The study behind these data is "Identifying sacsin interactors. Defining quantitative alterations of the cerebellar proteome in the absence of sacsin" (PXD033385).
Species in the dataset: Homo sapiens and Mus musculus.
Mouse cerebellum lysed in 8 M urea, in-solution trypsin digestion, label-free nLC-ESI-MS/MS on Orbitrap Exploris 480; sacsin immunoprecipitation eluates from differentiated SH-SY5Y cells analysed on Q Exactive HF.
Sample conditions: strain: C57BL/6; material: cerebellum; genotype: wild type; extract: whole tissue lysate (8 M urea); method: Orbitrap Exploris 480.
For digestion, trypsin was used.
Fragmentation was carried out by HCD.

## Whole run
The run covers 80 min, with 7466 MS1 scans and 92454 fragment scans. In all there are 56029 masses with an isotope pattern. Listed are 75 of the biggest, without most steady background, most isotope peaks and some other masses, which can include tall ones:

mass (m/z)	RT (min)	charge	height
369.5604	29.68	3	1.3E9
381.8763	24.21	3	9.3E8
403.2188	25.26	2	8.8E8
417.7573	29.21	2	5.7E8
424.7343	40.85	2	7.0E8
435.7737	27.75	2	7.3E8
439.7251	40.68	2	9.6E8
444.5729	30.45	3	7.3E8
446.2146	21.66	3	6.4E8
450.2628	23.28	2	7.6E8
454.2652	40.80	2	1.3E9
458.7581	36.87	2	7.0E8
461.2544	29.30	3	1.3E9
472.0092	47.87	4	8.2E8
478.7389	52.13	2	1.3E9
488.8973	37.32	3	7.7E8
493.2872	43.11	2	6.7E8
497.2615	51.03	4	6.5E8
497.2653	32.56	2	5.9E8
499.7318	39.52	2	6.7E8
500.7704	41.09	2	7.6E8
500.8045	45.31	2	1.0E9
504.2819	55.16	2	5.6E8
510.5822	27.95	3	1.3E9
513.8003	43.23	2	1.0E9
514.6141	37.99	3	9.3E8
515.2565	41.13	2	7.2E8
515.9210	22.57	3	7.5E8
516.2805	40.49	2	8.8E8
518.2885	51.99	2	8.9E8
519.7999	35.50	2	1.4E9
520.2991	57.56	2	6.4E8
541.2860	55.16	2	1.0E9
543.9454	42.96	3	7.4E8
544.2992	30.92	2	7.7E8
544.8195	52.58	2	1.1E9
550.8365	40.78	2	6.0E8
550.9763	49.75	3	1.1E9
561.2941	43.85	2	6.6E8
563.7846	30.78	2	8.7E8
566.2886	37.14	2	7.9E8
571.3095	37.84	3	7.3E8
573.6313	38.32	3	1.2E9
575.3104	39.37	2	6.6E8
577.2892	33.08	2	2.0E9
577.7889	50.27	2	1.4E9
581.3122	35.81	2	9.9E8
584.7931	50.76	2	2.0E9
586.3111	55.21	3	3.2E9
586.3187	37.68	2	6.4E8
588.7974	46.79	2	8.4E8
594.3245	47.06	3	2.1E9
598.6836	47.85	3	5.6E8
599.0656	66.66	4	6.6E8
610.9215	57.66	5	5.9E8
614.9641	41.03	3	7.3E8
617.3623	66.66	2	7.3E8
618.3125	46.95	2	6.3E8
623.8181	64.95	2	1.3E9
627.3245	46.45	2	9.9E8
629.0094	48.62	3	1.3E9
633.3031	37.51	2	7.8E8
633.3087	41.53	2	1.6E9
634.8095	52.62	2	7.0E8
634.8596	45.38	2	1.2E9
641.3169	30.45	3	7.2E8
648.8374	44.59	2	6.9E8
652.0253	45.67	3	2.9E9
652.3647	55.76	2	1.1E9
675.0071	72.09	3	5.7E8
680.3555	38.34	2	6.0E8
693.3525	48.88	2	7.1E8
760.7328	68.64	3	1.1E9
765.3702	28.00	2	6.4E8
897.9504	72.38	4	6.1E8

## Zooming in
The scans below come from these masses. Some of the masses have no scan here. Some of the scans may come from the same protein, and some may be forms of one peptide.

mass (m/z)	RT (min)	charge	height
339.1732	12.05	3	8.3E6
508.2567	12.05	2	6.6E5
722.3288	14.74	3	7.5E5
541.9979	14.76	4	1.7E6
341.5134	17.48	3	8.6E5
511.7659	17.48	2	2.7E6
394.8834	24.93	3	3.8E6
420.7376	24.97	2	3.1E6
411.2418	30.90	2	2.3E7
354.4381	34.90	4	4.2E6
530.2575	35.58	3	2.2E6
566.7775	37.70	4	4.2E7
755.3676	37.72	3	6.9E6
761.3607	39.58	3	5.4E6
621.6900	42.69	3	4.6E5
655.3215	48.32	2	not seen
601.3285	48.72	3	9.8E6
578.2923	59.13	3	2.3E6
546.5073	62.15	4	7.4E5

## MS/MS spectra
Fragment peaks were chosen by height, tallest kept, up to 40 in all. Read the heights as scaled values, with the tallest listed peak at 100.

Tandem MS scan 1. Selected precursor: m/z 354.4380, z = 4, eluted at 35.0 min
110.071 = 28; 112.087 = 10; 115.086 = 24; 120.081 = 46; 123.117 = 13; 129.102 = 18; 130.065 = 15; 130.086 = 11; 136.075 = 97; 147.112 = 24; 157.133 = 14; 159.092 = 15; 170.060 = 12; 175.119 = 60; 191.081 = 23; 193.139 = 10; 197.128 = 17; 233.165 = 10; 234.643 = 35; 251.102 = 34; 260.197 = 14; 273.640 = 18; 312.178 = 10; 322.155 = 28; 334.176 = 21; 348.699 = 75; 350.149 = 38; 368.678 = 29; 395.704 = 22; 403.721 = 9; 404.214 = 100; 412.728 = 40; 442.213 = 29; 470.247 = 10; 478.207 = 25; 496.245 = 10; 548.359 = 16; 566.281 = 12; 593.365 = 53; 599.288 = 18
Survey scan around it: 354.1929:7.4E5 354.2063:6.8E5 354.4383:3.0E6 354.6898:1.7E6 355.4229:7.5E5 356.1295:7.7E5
Peak annotations:
- y1, 175.119
- y2, 312.178
- y3++, 234.643
- y5++, 348.699
- y6++, 412.728
- b2, 350.149
- b3, 478.207
- y4-NH3, 566.281
- y6-H2O++, 403.721
- y6-NH3++, 404.214
- a2, 322.155
- Imm-H, 110.071
- Imm-R-NH3, 112.087
- Imm-Y, 136.075
- Imm-W, 159.092
Rank 1: YWQIQLDRHR
Posterior probability: 0.99
Source protein: Regulator of G-protein signaling 7 (Rgs7, O54829)

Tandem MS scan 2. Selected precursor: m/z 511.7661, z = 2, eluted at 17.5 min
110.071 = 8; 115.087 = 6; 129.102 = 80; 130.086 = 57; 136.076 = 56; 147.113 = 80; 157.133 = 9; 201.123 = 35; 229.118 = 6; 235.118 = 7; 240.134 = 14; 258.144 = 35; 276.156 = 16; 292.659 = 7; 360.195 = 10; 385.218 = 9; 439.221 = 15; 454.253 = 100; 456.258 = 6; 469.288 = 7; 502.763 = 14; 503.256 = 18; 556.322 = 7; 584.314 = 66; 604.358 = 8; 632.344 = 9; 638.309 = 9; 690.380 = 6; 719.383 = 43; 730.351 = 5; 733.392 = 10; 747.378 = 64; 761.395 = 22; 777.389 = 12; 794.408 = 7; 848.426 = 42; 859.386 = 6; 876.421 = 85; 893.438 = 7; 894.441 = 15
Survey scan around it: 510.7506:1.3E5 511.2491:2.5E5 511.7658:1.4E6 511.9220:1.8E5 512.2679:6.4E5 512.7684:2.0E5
Peak annotations:
- y1, 147.113
- y2, 276.156
- y3, 439.221
- y5, 638.309
- y6, 794.408
- y7++, 454.253
- b2, 229.118
- b3, 385.218
- b4, 456.258
- b5, 584.314
- b5++, 292.659
- b6, 747.378
- b7, 876.421
- y1-H2O, 129.102
- y1-NH3, 130.086
- y2-H2O, 258.144
- y6-NH3, 777.389
- b6-NH3, 730.351
- b7-NH3, 859.386
- a2, 201.123
- a5, 556.322
- a6, 719.383
- a7, 848.426
- precursor-H2O++, 502.763
- precursor-NH3++, 503.256
- int IRAQ, 469.288
- Imm-Y, 136.076
Rank 1: DIRAQYEK
Posterior probability: 0.99
Source protein: Neurofilament light polypeptide (Nefl, P08551)

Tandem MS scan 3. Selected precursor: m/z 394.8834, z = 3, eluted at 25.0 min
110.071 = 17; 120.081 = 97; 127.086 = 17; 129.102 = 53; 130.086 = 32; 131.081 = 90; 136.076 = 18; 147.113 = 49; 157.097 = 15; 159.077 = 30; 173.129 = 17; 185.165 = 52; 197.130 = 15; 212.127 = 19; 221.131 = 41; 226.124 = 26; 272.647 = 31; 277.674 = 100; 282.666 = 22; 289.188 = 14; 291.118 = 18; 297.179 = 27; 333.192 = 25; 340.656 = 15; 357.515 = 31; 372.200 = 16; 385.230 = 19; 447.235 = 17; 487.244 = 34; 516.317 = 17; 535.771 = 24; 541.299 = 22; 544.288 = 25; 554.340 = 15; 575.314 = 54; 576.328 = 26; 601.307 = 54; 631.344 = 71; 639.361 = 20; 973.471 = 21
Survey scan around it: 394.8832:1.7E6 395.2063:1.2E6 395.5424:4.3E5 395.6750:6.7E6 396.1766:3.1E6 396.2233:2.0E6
Peak annotations:
- y1, 147.113
- y2, 333.192
- y3, 447.235
- y4, 544.288
- y4++, 272.647
- y5, 601.307
- y10++, 541.299
- b2, 159.077
- b4, 372.200
- b7, 639.361
- y1-H2O, 129.102
- y1-NH3, 130.086
- b5-H2O++, 226.124
- b6-H2O++, 282.666
- a2, 131.081
Rank 1: TGRGPLGPNWK
Posterior probability: 0.99
Source protein: Phosphatidylinositol transfer protein alpha isoform (Pitpna, P53810)

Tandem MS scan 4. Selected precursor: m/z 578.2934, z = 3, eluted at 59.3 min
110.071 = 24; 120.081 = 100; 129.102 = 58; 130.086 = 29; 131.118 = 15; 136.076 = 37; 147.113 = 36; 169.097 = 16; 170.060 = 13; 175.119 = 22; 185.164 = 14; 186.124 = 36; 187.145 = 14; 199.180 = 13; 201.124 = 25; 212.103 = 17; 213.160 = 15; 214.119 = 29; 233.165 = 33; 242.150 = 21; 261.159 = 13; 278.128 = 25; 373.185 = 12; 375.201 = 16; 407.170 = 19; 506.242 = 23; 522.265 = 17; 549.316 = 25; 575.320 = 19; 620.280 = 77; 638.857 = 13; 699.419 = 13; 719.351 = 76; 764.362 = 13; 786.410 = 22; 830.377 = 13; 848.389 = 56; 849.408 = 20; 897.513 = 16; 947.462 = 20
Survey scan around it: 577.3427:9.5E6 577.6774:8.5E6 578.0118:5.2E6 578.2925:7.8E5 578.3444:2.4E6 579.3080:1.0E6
Peak annotations:
- y1, 175.119
- y2, 278.128
- y3, 407.170
- y4, 506.242
- y5, 620.280
- y6, 719.351
- y7, 848.389
- y8, 947.462
- b2, 261.159
- b3, 375.201
- b5, 575.320
- b7, 786.410
- y7-H2O, 830.377
- a2, 233.165
- int NV-CO, 186.124
- int VT, 201.124
- int PN, 212.103
- int NV, 214.119
- Imm-F, 120.081
Rank 1: FLNVTPNVEVNVECR
Posterior probability: 0.99
Source protein: Sodium/potassium-transporting ATPase subunit beta-2 (Atp1b2, P14231)

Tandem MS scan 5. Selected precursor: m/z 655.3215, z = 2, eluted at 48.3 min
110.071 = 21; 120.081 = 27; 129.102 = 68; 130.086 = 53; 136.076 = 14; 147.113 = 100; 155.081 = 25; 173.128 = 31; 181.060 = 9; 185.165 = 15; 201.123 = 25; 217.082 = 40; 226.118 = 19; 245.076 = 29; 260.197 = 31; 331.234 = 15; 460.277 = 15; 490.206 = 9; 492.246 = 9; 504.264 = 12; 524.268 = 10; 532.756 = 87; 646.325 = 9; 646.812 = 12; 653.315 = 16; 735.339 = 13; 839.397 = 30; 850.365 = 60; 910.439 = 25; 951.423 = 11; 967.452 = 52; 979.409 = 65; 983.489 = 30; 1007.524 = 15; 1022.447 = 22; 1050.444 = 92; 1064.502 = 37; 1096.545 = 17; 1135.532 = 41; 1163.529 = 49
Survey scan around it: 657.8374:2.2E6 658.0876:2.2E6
Peak annotations:
- y1, 147.113
- y2, 260.197
- y3, 331.234
- y4, 460.277
- y8, 910.439
- y9, 967.452
- b6, 735.339
- b7, 850.365
- b8, 979.409
- b8++, 490.206
- b9, 1050.444
- b10, 1163.529
- y1-H2O, 129.102
- y1-NH3, 130.086
- y10-H2O, 1135.532
- a9, 1022.447
- precursor-NH3++, 646.812
- Imm-F, 120.081
Rank 1: RWGFGMDEALK
Posterior probability: 0.99
Source protein: Regulator of G-protein signaling 7 (Rgs7, O54829)
Probable second peptide in the scan: DEPGAWEETFK/2 at m/z 654.79, with b2 245.076, y4 524.268, y5 653.315, y6 839.397, y9 1064.502

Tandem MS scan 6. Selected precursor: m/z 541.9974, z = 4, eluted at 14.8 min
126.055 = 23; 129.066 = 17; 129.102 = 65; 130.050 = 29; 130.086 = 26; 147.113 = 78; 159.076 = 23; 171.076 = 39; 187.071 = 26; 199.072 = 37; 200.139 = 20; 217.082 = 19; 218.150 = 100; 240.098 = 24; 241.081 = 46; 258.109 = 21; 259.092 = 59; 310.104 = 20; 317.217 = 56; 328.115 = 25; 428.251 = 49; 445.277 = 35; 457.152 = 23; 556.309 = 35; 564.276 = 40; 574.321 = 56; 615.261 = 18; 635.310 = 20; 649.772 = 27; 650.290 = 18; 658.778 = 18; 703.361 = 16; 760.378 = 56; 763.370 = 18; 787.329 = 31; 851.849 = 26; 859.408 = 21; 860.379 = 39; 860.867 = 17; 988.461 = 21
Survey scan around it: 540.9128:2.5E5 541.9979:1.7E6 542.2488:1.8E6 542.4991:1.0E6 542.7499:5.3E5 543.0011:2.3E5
Peak annotations:
- y1, 147.113
- y2, 218.150
- y3, 317.217
- y4, 445.277
- y5, 574.321
- y6, 703.361
- y7, 760.378
- y15+++, 564.276
- b2, 217.082
- y1-H2O, 129.102
- y1-NH3, 130.086
- y2-H2O, 200.139
- y4-NH3, 428.251
- y5-H2O, 556.309
- b2-H2O, 199.072
- b3-H2O, 328.115
- b4-H2O, 457.152
- b10-H2O++, 615.261
- b11-H2O++, 658.778
- b14-H2O++, 787.329
- b15-H2O++, 851.849
- int AG, 129.066
- int SA, 159.076
- int GE, 187.071
- int EQ-H2O, 240.098
- int EE-H2O, 241.081
- int EQ, 258.109
- int EE, 259.092
Rank 1: ESEEEEKKEESAGEEQVAK
Posterior probability: 0.99
Source protein: Neurofilament light polypeptide (Nefl, P08551)

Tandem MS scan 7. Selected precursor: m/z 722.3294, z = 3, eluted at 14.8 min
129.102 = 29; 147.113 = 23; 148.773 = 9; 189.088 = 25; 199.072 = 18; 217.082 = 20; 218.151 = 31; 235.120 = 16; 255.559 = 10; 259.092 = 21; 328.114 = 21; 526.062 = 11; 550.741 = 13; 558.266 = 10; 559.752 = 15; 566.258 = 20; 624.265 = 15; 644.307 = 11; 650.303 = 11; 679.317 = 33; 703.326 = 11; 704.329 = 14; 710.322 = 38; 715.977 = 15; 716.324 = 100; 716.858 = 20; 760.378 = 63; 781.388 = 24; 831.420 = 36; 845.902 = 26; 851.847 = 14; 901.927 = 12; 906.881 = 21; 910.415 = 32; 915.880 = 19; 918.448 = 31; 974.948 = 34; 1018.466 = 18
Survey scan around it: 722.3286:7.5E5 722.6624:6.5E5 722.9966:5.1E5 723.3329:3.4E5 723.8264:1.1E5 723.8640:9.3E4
The same neutral mass as scan 6, at another charge and at about the same time. Shared peaks include scan 6's b2, y1, y2 and y7.
Peak annotations:
- y1, 147.113
- y2, 218.151
- y7, 760.378
- y8, 831.420
- y9, 918.448
- y13++, 716.858
- y14++, 781.388
- y15++, 845.902
- y16++, 910.415
- y17++, 974.948
- y17+++, 650.303
- y18++, 1018.466
- y18+++, 679.317
- b2, 217.082
- b9++, 559.752
- b10++, 624.265
- y1-H2O, 129.102
- y12-NH3++, 644.307
- y16-NH3++, 901.927
- b2-H2O, 199.072
- b3-H2O, 328.114
- b9-H2O++, 550.741
- b15-H2O++, 851.847
- b16-H2O++, 915.880
- a2, 189.088
- precursor-H2O+++, 716.324
- int EE, 259.092
Rank 1: ESEEEEKKEESAGEEQVAK
Posterior probability: 0.99
Source protein: Neurofilament light polypeptide (Nefl, P08551)

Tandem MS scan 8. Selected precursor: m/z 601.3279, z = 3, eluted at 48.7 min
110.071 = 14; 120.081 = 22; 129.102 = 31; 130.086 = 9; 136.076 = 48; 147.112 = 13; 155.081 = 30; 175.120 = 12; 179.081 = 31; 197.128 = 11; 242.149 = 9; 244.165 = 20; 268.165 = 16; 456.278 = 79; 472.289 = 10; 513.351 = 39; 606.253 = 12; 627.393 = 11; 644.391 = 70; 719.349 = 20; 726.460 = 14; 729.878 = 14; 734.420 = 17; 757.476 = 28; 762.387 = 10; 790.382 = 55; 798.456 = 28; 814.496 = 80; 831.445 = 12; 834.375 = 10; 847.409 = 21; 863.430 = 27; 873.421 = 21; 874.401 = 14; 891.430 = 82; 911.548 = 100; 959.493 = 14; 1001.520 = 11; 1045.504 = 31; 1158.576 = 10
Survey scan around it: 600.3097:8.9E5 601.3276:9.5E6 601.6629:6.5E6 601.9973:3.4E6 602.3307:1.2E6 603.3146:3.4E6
Peak annotations:
- y1, 147.112
- y2, 244.165
- y4, 513.351
- y5, 644.391
- y6, 757.476
- y7, 814.496
- y8, 911.548
- y8++, 456.278
- y13++, 734.420
- y14++, 798.456
- b5, 719.349
- b6, 790.382
- b7, 891.430
- b9, 1045.504
- y1-H2O, 129.102
- y1-NH3, 130.086
- b7-H2O, 873.421
- b7-NH3, 874.401
- a1, 179.081
- a6, 762.387
- a7, 863.430
- int PG, 155.081
- int PGL, 268.165
- Imm-Y, 136.076
Rank 1: [Carbamyl]-YQDRLATPGLMIRPK
Posterior probability: 0.90
Source protein: Sodium/potassium-transporting ATPase subunit beta-2 (Atp1b2, P14231)

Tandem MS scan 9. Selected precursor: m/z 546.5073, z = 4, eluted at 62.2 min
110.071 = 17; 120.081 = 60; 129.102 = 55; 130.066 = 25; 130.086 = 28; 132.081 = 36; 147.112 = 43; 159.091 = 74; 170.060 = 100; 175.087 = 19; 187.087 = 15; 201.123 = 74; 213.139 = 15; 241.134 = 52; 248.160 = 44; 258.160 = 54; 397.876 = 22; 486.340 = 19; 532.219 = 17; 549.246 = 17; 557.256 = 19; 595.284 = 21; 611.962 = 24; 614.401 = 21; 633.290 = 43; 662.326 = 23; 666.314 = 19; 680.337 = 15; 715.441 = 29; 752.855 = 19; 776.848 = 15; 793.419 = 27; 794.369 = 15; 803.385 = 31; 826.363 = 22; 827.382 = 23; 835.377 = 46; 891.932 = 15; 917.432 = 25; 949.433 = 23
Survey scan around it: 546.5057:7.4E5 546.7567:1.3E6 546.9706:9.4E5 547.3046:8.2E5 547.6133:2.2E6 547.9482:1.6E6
Peak annotations:
- y1, 147.112
- y2, 248.160
- y9+++, 397.876
- y13++, 835.377
- y13+++, 557.256
- y15++, 949.433
- y15+++, 633.290
- y16+++, 666.314
- y1-H2O, 129.102
- y1-NH3, 130.086
- y15-CH4SO++, 917.432
- a2, 258.160
- Imm-W, 159.091
Rank 1: WVDLTM[Oxidation]DDIRRMEEETK
Posterior probability: 0.55
Close rivals: WVDLTMDDIRRM[Oxidation]EEETK (0.35)
These differ only in where the modification sits.
Source protein: Phosphatidylinositol transfer protein alpha isoform (Pitpna, P53810)
Probable second peptide in the scan: SIHGVGELMTQVVLR/3 at m/z 546.97, with b2 201.123, y4 486.340, y5 614.401, b7 680.337, y6 715.441, b8 793.419

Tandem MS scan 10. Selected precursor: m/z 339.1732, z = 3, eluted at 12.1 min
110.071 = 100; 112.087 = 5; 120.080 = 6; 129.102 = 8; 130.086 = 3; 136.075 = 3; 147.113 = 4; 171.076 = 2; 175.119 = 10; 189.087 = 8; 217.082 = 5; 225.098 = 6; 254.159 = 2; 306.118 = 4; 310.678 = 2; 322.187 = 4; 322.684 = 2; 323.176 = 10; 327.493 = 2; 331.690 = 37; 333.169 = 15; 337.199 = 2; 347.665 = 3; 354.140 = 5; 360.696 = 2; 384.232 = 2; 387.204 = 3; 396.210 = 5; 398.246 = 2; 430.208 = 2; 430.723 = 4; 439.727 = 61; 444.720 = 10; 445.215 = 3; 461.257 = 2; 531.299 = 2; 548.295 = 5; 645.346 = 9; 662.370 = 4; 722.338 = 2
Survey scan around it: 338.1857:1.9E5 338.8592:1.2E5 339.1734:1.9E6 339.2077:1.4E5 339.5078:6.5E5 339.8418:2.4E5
Peak annotations:
- y1, 175.119
- y2, 322.187
- y5, 662.370
- y5++, 331.690
- y6++, 396.210
- y7++, 439.727
- b2, 225.098
- b3, 354.140
- b6++, 347.665
- y3-NH3, 461.257
- y4-NH3, 548.295
- y5-NH3, 645.346
- y5-H2O++, 322.684
- y5-NH3++, 323.176
- y6-H2O++, 387.204
- y7-H2O++, 430.723
- precursor-H2O+++, 333.169
- int SE-CO, 189.087
- int SE, 217.082
- Imm-H, 110.071
- Imm-R-NH3, 112.087
- Imm-F, 120.080
Rank 1: HSEPSRFR
Posterior probability: 0.99
Source protein: Neurofilament light polypeptide (Nefl, P08551)

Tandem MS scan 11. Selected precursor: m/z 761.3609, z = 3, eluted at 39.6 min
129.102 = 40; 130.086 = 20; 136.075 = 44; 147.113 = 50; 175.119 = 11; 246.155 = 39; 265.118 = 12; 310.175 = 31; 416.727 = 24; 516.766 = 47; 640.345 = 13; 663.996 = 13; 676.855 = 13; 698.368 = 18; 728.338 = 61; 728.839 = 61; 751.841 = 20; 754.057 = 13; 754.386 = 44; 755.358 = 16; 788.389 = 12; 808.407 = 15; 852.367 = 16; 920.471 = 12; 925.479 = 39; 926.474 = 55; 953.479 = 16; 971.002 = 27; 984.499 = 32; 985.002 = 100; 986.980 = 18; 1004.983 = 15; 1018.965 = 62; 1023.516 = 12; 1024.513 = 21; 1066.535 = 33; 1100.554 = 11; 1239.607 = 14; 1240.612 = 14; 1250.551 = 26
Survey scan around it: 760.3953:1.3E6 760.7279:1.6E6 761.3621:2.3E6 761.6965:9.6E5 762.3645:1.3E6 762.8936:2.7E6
Peak annotations:
- y1, 175.119
- y2, 246.155
- y7++, 416.727
- y9++, 516.766
- y17+++, 663.996
- b10, 1250.551
- b17++, 1018.965
- y17-NH3++, 986.980
- a2, 265.118
- precursor-H2O+++, 755.358
- Imm-Y, 136.075
Rank 1: YEEEVLSREDAEGRLMEAR
Posterior probability: 0.60
Close rivals: other (0.40)
Source protein: Neurofilament light polypeptide (Nefl, P08551), if the peptide is right

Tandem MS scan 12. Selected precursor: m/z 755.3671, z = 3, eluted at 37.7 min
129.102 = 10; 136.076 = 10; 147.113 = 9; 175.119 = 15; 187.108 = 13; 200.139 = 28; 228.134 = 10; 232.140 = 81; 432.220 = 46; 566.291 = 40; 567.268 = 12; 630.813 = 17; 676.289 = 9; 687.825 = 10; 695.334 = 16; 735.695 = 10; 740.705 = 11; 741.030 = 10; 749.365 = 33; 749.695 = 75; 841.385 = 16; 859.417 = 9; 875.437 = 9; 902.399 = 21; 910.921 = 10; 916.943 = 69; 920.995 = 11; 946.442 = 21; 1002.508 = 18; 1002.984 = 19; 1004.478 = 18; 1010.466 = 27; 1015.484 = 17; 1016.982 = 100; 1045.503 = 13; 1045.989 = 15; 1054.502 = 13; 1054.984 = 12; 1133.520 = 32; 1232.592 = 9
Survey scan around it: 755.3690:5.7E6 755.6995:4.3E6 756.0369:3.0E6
Peak annotations:
- y1, 175.119
- y2, 232.140
- y4, 432.220
- y6, 676.289
- y10++, 566.291
- y11++, 630.813
- y12++, 695.334
- y14++, 841.385
- b2, 228.134
- b7, 875.437
- b8, 1004.478
- b9, 1133.520
- b9++, 567.268
- b10, 1232.592
- b15++, 916.943
- b17++, 1016.982
- y8-NH3, 902.399
- y9-NH3, 1015.484
- y15-NH3++, 910.921
- y16-NH3++, 946.442
- y17-NH3++, 1010.466
- a2, 200.139
- precursor-H2O+++, 749.365
- precursor-NH3+++, 749.695
- Imm-Y, 136.076
Rank 1: NLQARYEEEVLSREDAEGR
Posterior probability: 0.99
Source protein: Neurofilament light polypeptide (Nefl, P08551)

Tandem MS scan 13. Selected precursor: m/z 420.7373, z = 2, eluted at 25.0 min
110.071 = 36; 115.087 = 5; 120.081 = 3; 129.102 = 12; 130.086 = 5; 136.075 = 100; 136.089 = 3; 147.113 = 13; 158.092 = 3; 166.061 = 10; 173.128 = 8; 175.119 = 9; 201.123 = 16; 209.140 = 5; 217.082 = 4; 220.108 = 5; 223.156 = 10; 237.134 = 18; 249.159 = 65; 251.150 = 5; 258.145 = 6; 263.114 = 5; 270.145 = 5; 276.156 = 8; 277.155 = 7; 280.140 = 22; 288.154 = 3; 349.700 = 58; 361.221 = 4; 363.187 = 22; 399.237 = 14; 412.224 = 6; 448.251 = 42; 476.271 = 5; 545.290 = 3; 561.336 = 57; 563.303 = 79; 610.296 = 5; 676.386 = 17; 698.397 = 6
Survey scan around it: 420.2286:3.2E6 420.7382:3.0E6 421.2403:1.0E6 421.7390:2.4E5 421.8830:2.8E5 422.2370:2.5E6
Peak annotations:
- y1, 175.119
- y3, 361.221
- y4, 448.251
- y5, 561.336
- y6, 698.397
- y6++, 349.700
- b2, 280.140
- y1-NH3, 158.092
- a1, 115.087
- precursor-NH3++, 412.224
- int ISS-H2O, 270.145
- int ISS, 288.154
- Imm-H, 110.071
Rank 1: [Carbamyl]-VHISSVR
Posterior probability: 0.85
Close rivals: other (0.15)
Source protein: Neurofilament light polypeptide (Nefl, P08551)

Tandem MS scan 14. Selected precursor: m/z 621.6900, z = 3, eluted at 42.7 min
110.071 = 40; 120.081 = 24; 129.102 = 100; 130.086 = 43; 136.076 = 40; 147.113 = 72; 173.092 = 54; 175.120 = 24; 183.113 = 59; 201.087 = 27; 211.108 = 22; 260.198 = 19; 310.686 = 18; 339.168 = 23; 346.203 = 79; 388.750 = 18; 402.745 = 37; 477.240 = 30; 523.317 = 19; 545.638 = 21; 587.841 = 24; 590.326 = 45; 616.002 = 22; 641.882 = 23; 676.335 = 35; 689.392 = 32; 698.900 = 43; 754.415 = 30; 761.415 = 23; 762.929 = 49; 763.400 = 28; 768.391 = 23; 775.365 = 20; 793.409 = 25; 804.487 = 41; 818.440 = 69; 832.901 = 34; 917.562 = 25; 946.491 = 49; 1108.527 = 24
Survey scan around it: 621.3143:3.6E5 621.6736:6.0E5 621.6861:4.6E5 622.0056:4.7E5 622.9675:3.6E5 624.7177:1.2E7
Peak annotations:
- y1, 175.120
- y4, 477.240
- y5, 590.326
- y6, 689.392
- y7, 818.440
- y8, 946.491
- b5++, 310.686
- b6++, 346.203
- b7, 804.487
- b7++, 402.745
- b8, 917.562
- b9++, 523.317
- b10++, 587.841
- Imm-H, 110.071
Rank 1: VLRHNALIQEVISQSR
Posterior probability: 0.99
Source protein: Cullin-2 (Cul2, Q9D4H8)

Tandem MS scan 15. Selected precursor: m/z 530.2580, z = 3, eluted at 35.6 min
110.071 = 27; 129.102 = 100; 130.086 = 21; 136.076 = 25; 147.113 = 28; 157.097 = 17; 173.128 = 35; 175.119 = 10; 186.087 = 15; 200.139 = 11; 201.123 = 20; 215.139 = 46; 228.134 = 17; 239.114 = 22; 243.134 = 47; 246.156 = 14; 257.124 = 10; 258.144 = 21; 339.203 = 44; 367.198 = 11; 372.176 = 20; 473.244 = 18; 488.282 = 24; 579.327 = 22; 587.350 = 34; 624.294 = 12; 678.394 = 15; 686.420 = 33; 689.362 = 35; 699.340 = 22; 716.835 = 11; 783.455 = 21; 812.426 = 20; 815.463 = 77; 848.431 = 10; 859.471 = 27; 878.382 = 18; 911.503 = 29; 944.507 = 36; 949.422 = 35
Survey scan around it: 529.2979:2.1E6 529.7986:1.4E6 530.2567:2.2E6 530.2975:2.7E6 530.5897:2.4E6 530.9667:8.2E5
Peak annotations:
- y1, 147.113
- y7, 878.382
- y8, 949.422
- y11++, 624.294
- y13++, 716.835
- b1, 157.097
- b8, 812.426
- y1-NH3, 130.086
- a1, 129.102
- int NAA, 257.124
Rank 1: [Carbamyl]-INAANIATDDERDK
Posterior probability: 0.40
Close rivals: other (0.60)
Source protein: Sodium/potassium-transporting ATPase subunit beta-2 (Atp1b2, P14231), if the peptide is right

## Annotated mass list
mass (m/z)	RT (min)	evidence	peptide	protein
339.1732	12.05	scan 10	HSEPSRFR	Nefl
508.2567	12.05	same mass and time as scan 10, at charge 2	HSEPSRFR	Nefl
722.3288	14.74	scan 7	ESEEEEKKEESAGEEQVAK	Nefl
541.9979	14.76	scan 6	ESEEEEKKEESAGEEQVAK	Nefl
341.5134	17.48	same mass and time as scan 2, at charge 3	DIRAQYEK	Nefl
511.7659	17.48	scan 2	DIRAQYEK	Nefl
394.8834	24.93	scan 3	TGRGPLGPNWK	Pitpna
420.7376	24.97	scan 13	[Carbamyl]-VHISSVR	Nefl
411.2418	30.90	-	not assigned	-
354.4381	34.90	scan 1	YWQIQLDRHR	Rgs7
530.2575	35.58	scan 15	[Carbamyl]-INAANIATDDERDK (only a guess)	Atp1b2, if the peptide is right
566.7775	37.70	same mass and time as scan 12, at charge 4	NLQARYEEEVLSREDAEGR	Nefl
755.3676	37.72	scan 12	NLQARYEEEVLSREDAEGR	Nefl
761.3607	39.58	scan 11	YEEEVLSREDAEGRLMEAR (uncertain)	Nefl, if the peptide is right
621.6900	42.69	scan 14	VLRHNALIQEVISQSR	Cul2
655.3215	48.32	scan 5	RWGFGMDEALK	Rgs7
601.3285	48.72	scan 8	[Carbamyl]-YQDRLATPGLMIRPK	Atp1b2
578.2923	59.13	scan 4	FLNVTPNVEVNVECR	Atp1b2
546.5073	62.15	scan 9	WVDLTM[Oxidation]DDIRRMEEETK (site uncertain)	Pitpna

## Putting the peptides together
- Scans 1 and 5: 2 peptides of Regulator of G-protein signaling 7 (Rgs7, O54829). These scans cover residues 264-273 and 329-339 of its 469 residues.
- Scans 2, 6, 7, 10, 12 and 13: 5 peptides of Neurofilament light polypeptide (Nefl, P08551). These scans cover residues 24-30, 129-136, 173-191, 261-268 and 522-540 of its 543 residues. Scan 11 may belong here too.
- Scans 3 and 9: 2 peptides of Phosphatidylinositol transfer protein alpha isoform (Pitpna, P53810). These scans cover residues 169-179 and 236-252 of its 271 residues.
- Scans 4 and 8: 2 peptides of Sodium/potassium-transporting ATPase subunit beta-2 (Atp1b2, P14231). These scans cover residues 73-87 and 248-262 of its 290 residues. Scan 15 may belong here too.